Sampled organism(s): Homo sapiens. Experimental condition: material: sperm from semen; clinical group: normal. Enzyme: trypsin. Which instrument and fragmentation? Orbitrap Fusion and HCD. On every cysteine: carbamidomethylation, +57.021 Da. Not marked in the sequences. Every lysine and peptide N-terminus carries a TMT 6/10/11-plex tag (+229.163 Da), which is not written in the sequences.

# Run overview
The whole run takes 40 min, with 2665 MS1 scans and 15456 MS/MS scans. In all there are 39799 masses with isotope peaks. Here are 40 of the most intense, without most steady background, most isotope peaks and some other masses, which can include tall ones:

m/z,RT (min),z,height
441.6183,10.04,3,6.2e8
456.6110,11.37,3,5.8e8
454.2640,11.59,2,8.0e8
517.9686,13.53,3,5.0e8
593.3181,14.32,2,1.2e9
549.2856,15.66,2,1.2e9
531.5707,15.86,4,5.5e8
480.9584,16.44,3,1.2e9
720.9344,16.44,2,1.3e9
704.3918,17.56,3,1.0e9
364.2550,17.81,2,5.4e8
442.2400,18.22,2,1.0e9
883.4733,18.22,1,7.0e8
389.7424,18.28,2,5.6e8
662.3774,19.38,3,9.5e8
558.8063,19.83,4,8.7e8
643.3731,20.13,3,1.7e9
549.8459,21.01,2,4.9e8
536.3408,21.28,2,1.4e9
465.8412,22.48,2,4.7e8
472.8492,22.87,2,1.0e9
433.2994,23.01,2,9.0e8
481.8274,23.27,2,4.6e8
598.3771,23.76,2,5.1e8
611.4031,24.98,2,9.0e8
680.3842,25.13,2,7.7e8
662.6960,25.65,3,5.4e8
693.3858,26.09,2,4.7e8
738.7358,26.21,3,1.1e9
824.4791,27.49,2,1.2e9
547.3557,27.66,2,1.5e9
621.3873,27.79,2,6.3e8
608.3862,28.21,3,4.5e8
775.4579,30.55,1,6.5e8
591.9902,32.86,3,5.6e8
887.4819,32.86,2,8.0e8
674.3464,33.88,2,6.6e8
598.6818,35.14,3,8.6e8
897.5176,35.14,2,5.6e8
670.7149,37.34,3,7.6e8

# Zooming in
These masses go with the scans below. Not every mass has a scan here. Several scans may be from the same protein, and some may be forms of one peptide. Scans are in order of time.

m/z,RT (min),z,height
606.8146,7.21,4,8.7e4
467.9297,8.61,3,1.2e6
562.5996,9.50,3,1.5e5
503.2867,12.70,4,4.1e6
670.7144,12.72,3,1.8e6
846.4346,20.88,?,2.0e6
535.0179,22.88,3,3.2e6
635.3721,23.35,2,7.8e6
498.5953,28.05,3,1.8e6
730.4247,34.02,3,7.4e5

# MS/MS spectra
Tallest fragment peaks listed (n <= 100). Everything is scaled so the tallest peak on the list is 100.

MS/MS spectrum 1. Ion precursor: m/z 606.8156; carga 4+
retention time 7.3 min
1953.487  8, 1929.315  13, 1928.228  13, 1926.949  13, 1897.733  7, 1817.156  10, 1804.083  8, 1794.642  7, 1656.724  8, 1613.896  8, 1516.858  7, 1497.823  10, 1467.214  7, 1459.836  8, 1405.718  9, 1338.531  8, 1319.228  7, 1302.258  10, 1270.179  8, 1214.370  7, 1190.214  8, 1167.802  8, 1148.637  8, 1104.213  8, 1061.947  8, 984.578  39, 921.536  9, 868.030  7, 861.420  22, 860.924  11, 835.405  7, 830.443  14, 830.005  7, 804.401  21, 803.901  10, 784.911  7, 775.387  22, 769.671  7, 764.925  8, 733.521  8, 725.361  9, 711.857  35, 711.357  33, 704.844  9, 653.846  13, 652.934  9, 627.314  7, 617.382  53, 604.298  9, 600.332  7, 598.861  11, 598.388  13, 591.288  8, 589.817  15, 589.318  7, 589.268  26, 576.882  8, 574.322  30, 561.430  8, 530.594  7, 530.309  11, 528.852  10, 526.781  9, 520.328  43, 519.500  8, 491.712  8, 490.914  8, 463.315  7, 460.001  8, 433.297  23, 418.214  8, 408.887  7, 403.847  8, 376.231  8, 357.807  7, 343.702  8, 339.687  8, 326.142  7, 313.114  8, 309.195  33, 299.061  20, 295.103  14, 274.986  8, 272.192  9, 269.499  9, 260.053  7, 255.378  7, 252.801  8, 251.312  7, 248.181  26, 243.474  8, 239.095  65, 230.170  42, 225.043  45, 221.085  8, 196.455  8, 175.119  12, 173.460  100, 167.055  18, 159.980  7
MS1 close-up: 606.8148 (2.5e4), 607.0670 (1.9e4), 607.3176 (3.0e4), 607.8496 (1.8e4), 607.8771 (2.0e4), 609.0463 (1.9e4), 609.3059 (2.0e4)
Putative peptide: AHRGTQNPSQDQGNSPSGK (0.99)
Source protein: Semenogelin-1 (SEMG1, P04279)
Fragment assignments:
617.382	y4
520.328	y3
230.170	tag ion
711.857	b11++ iso1
309.195	y4++
711.357	b11++
433.297	y2
775.387	b12++
861.420	b14++ iso1
589.817	b9++
653.846	b10++
860.924	b14++
803.901	b13++
343.702	y5-H2O++

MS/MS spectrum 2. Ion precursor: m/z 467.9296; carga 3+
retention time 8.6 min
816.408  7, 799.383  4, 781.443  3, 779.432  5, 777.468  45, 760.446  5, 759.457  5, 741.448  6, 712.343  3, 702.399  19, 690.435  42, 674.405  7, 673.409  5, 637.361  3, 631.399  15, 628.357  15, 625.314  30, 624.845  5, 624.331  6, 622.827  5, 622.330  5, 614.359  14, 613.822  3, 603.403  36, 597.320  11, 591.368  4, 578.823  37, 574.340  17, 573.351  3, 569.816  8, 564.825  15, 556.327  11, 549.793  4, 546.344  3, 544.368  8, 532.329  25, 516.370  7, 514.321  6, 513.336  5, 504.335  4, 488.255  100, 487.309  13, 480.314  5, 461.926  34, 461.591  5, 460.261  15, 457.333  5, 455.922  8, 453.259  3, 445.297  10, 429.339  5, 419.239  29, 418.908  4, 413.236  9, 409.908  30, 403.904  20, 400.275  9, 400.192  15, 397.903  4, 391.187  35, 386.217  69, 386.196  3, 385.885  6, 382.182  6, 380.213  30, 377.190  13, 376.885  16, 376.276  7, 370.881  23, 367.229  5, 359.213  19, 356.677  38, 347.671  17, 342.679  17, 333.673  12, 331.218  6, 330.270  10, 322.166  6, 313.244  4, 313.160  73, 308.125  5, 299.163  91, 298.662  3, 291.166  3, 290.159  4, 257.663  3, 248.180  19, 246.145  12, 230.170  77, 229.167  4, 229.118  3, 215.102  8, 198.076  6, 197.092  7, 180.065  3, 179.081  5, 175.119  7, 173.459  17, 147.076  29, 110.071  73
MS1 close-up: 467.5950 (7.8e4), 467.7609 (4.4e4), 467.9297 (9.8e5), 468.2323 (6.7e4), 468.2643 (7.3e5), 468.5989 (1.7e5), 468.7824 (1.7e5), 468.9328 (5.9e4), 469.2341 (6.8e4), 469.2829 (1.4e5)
Putative peptide: EEHSSKVQ (0.99)
Source protein: Semenogelin-1 (SEMG1, P04279)
Fragment assignments:
488.255	b2
230.170	tag ion
313.160	b3++
110.071	H immonium
777.468	y5
690.435	y4
356.677	b4++
578.823	b6++
603.403	y3
391.187	b5-H2O++
461.926	precursor-H2O+++
625.314	b3
147.076	y1
532.329	int. SSK
359.213	b1
347.671	b4-H2O++
628.357	b7++
631.399	int. SSKV
400.192	b5++
460.261	a2
246.145	y2
597.320	a3
445.297	int. SK
569.816	b6-H2O++
544.368	int. SKV
331.218	a1
514.321	int. SSK-H2O
759.457	y5-H2O
760.446	y5-NH3
429.339	int. KV-CO
457.333	int. KV
673.409	y4-NH3
799.383	b5
712.343	b4
229.118	y2-NH3

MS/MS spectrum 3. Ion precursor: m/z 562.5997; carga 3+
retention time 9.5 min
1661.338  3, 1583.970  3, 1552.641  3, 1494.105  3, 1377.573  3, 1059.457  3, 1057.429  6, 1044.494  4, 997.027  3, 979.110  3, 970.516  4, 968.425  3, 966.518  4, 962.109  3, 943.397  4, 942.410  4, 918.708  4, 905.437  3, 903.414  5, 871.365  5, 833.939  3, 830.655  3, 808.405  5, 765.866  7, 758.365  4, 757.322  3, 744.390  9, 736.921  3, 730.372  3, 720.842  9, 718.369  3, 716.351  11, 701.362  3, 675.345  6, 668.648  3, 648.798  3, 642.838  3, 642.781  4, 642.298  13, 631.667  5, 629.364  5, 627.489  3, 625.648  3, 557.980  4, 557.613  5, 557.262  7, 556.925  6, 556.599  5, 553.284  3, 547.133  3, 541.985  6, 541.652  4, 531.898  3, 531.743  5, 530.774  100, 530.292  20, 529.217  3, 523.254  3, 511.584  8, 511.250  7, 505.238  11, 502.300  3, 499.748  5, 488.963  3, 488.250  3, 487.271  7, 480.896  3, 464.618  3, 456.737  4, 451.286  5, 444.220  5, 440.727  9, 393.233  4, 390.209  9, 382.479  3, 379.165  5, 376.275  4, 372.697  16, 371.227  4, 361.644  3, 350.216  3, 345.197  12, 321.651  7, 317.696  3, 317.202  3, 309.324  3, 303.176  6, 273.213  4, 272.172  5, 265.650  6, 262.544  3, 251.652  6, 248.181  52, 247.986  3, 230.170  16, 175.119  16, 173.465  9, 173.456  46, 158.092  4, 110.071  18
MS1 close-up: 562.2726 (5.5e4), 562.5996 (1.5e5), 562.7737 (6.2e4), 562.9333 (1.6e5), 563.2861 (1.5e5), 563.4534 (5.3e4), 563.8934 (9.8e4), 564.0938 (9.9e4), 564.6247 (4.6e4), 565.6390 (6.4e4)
Putative peptide: YHVDANDHDQSR (0.99)
Source protein: Semenogelin-1 (SEMG1, P04279)
Fragment assignments:
530.292	b2
110.071	H immonium
175.119	y1
230.170	tag ion
372.697	b4++
642.298	y5
505.238	y4
744.390	b4
390.209	y3
557.262	precursor-NH3+++ iso1
321.651	y5++
556.925	precursor-NH3+++
1057.429	y9
265.650	b2++
871.365	y7
629.364	b3
379.165	y6++
556.599	precursor-H2O+++
393.233	b1
1044.494	b7
158.092	y1-NH3
942.410	y8
757.322	y6
648.798	b9++
529.217	y9++
502.300	a2

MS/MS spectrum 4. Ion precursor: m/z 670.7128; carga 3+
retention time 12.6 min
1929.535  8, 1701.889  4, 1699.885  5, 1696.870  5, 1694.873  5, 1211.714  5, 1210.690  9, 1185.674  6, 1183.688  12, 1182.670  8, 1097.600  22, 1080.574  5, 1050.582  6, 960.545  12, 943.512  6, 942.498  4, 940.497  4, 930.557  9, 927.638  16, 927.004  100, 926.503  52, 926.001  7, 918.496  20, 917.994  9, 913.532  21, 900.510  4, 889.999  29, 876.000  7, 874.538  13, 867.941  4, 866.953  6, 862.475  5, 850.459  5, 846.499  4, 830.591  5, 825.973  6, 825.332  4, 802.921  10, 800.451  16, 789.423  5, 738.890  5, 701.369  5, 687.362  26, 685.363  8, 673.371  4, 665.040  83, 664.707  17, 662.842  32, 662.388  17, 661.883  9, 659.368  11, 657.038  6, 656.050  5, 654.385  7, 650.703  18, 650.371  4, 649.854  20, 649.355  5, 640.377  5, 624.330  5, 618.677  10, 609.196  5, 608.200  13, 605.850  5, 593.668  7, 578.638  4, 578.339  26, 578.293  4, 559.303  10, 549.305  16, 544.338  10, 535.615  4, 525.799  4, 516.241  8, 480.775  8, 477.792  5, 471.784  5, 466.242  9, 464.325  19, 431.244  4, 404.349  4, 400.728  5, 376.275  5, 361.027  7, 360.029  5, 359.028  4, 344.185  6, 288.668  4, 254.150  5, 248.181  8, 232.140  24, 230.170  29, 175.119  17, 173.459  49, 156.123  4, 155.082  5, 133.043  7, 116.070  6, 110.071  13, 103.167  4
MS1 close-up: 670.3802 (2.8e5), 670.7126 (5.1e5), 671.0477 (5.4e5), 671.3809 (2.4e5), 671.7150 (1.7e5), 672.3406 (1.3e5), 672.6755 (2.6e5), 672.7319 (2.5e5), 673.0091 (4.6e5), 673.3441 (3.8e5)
Putative peptide: GGSQQLLHNKQEGR (0.99)
Source protein: Semenogelin-1 (SEMG1, P04279)
Fragment assignments:
665.040	precursor-NH3+++
230.170	tag ion
889.999	b12++
687.362	b5
232.140	y2
1097.600	y7
913.532	b7
664.707	precursor-H2O+++
175.119	y1
662.388	y9++
800.451	b6
549.305	y7++
110.071	H immonium
960.545	y6
659.368	a5
559.303	b4
1210.690	y8
480.775	y6++
943.512	y6-NH3
1050.582	b8
1080.574	y7-NH3
605.850	y8++
862.475	y13++
525.799	b8++
431.244	b3
846.499	y5

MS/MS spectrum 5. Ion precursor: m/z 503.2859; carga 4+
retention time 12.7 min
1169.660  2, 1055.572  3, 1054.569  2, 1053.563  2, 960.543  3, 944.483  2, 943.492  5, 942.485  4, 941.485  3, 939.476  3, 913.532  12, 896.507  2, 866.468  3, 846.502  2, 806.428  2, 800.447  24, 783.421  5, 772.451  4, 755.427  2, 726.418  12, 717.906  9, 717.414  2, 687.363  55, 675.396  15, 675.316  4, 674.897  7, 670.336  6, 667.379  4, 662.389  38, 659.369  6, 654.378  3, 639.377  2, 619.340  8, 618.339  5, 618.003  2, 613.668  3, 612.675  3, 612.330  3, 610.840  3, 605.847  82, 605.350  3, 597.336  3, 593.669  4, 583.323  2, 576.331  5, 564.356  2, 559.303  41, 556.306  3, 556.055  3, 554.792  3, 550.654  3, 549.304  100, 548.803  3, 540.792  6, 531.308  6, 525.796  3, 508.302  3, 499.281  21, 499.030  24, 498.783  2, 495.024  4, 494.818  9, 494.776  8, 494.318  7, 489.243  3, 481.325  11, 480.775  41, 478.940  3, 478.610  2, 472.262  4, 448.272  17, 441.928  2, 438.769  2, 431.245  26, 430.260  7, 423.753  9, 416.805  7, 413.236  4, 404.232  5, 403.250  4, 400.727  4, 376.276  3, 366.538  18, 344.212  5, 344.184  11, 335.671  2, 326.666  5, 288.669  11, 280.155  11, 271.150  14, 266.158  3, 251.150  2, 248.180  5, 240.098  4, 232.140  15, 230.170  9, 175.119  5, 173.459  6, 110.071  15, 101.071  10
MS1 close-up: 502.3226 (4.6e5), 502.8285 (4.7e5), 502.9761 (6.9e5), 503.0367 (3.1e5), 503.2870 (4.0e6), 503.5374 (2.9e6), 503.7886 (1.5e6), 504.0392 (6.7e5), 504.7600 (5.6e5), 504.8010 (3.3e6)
Same neutral mass as scan 4, in a different charge state and at about the same time. The peaks in common include that scan's y1, y2, y5, y6, y6++, y7++, y8++ and y9++.
Putative peptide: GGSQQLLHNKQEGR (0.99)
Source protein: Semenogelin-1 (SEMG1, P04279)
Fragment assignments:
549.304	y7++
605.847	y8++
687.363	b5
480.775	y6++
559.303	b4
662.389	y9++
431.245	b3
499.030	precursor-NH3++++
800.447	b6
499.281	precursor-NH3++++ iso1
366.538	y7+++
110.071	H immonium
232.140	y2
726.418	y10++
913.532	b7
101.071	Q immonium
230.170	tag ion
717.906	y10-NH3++
423.753	y5++
540.792	y7-NH3++
531.308	a4
659.369	a5
670.336	b5-NH3
344.212	b2
175.119	y1
404.232	y8+++
783.421	b6-NH3
413.236	b3-H2O
772.451	a6
403.250	a3
472.262	y6-NH3++
593.669	b12+++
489.243	y4
960.543	y6
597.336	y8-NH3++
525.796	b8++
556.306	y12+++
612.675	b13+++
550.654	b11+++
498.783	precursor-H2O++++
846.502	y5
717.414	y10-H2O++
441.928	y9+++
251.150	int. LH
896.507	b7-NH3

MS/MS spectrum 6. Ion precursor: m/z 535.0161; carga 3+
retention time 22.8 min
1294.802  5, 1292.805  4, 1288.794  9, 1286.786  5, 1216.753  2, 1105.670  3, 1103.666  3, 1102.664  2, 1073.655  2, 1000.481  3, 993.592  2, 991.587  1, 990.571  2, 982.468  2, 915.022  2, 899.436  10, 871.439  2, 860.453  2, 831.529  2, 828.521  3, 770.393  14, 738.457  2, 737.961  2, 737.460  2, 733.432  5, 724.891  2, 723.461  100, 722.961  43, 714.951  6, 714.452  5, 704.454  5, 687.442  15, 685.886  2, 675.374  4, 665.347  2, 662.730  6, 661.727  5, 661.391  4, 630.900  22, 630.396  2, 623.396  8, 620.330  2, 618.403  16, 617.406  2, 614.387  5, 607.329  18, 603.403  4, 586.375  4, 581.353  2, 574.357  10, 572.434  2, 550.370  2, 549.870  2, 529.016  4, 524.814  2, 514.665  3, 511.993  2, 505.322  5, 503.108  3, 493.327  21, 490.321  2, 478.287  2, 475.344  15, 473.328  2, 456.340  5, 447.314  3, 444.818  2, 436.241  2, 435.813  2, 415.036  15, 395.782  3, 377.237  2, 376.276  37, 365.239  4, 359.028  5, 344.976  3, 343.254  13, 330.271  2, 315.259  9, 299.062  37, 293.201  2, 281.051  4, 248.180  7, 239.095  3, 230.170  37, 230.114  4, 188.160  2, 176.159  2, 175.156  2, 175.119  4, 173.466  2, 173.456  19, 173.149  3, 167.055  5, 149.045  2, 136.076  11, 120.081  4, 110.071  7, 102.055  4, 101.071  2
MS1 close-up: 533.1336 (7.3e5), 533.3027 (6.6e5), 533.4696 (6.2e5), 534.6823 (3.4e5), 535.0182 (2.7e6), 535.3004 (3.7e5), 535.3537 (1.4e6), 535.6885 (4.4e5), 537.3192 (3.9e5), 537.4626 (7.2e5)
Putative peptide: ILGKDLEK (0.99)
Source protein: Eukaryotic translation initiation factor 5B (EIF5B, O60841)
Fragment assignments:
230.170	tag ion
376.276	y1
630.900	y7++
493.327	b5++
618.403	y3
343.254	b1
574.357	y6++
315.259	a1
505.322	y2
733.432	y4
614.387	b7++
456.340	b2
102.055	E immonium
586.375	int. KDL
529.016	precursor-H2O+++
435.813	b4++
550.370	b6++ iso1
1073.655	y5-NH3
549.870	b6++

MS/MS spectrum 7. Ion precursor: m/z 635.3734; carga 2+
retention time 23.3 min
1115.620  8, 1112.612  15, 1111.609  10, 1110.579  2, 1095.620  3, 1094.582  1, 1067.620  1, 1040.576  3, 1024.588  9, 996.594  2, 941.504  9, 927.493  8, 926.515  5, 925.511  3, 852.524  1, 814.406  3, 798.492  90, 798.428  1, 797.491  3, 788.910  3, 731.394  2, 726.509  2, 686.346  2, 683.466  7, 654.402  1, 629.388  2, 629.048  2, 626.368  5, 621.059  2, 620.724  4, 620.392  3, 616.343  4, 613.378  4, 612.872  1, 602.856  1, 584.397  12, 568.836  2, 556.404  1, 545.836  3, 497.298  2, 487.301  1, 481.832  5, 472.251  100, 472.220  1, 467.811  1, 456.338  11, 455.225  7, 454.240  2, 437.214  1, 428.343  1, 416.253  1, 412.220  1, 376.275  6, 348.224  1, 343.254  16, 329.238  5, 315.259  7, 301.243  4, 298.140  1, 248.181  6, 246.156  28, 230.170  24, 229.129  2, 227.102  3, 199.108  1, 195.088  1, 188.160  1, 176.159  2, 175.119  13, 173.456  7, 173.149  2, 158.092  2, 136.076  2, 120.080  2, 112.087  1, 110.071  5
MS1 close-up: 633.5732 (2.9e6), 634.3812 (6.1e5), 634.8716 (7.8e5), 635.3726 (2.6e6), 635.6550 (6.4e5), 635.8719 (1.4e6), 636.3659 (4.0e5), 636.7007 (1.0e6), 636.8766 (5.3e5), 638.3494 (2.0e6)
Putative peptide: LLQVDPEAR (0.99)
Source protein: Phosphorylase b kinase gamma catalytic chain, liver/testis isoform (PHKG2, P15735)
Fragment assignments:
472.251	y4
798.492	b5
246.156	y2
230.170	tag ion
343.254	b1
175.119	y1
584.397	b3
456.338	b2
1024.588	b7
927.493	y8
315.259	a1
683.466	b4
455.225	y4-NH3
626.368	precursor-H2O++
814.406	y7
227.102	int. PE
1095.620	b8
996.594	a7
686.346	y6
158.092	y1-NH3
454.240	y4-H2O
229.129	y2-NH3
298.140	int. PEA
556.404	a3
428.343	a2
112.087	R-NH3 immonium
199.108	int. PE-CO

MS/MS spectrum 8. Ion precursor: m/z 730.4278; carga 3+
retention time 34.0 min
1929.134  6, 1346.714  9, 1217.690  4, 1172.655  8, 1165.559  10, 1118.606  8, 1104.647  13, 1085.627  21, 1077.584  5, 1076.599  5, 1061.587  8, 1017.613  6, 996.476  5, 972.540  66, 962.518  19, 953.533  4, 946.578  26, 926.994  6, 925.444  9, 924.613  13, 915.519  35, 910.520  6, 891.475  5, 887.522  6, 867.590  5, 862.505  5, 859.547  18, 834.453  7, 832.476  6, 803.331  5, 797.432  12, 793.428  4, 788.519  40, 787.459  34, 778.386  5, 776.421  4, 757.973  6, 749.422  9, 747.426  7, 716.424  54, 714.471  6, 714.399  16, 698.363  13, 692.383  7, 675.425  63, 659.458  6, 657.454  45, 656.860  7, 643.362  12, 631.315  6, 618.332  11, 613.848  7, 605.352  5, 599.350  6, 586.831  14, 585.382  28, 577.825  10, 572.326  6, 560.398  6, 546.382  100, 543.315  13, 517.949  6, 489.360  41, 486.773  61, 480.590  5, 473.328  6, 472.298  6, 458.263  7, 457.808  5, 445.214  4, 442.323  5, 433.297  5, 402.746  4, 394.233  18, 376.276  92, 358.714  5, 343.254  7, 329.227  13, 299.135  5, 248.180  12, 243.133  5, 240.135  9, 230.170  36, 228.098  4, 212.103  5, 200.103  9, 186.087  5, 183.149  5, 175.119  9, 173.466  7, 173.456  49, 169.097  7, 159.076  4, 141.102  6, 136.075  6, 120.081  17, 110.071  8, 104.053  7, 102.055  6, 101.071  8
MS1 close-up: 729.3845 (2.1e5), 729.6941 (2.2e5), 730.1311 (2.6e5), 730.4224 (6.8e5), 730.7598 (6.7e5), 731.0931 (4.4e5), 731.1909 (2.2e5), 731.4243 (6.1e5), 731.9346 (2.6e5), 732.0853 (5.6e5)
Putative peptide: ELLMAQGLSASALEGLK (0.98)
Source protein: Kinesin-like protein KIF1C (KIF1C, O43896)
Fragment assignments:
546.382	y3
376.276	y1
972.540	b7
675.425	y4
716.424	b4
489.360	y2
230.170	tag ion
915.519	b6
787.459	b5
585.382	b3
946.578	y7
1085.627	b8
859.547	y6
1104.647	y9
200.103	int. AQ
1172.655	b9
101.071	Q immonium
104.053	M immonium
472.298	b2
102.055	E immonium
887.522	a6
1017.613	y8
186.087	int. QG
243.133	int. LE
159.076	int. SA

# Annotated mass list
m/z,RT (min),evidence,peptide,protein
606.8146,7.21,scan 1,AHRGTQNPSQDQGNSPSGK,SEMG1
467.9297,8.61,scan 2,EEHSSKVQ,SEMG1
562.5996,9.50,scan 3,YHVDANDHDQSR,SEMG1
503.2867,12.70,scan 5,GGSQQLLHNKQEGR,SEMG1
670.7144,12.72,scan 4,GGSQQLLHNKQEGR,SEMG1
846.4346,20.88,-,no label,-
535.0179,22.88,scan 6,ILGKDLEK,EIF5B
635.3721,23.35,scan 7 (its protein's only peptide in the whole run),LLQVDPEAR,PHKG2 (rests on one peptide)
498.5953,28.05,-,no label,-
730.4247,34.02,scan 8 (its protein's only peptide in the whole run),ELLMAQGLSASALEGLK,KIF1C (rests on one peptide)

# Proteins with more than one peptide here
- Scans 1, 2, 3, 4 and 5: 4 peptides of Semenogelin-1 (SEMG1, P04279). These scans cover residues 69-80, 101-114, 135-153 and 228-235 of its 462 residues.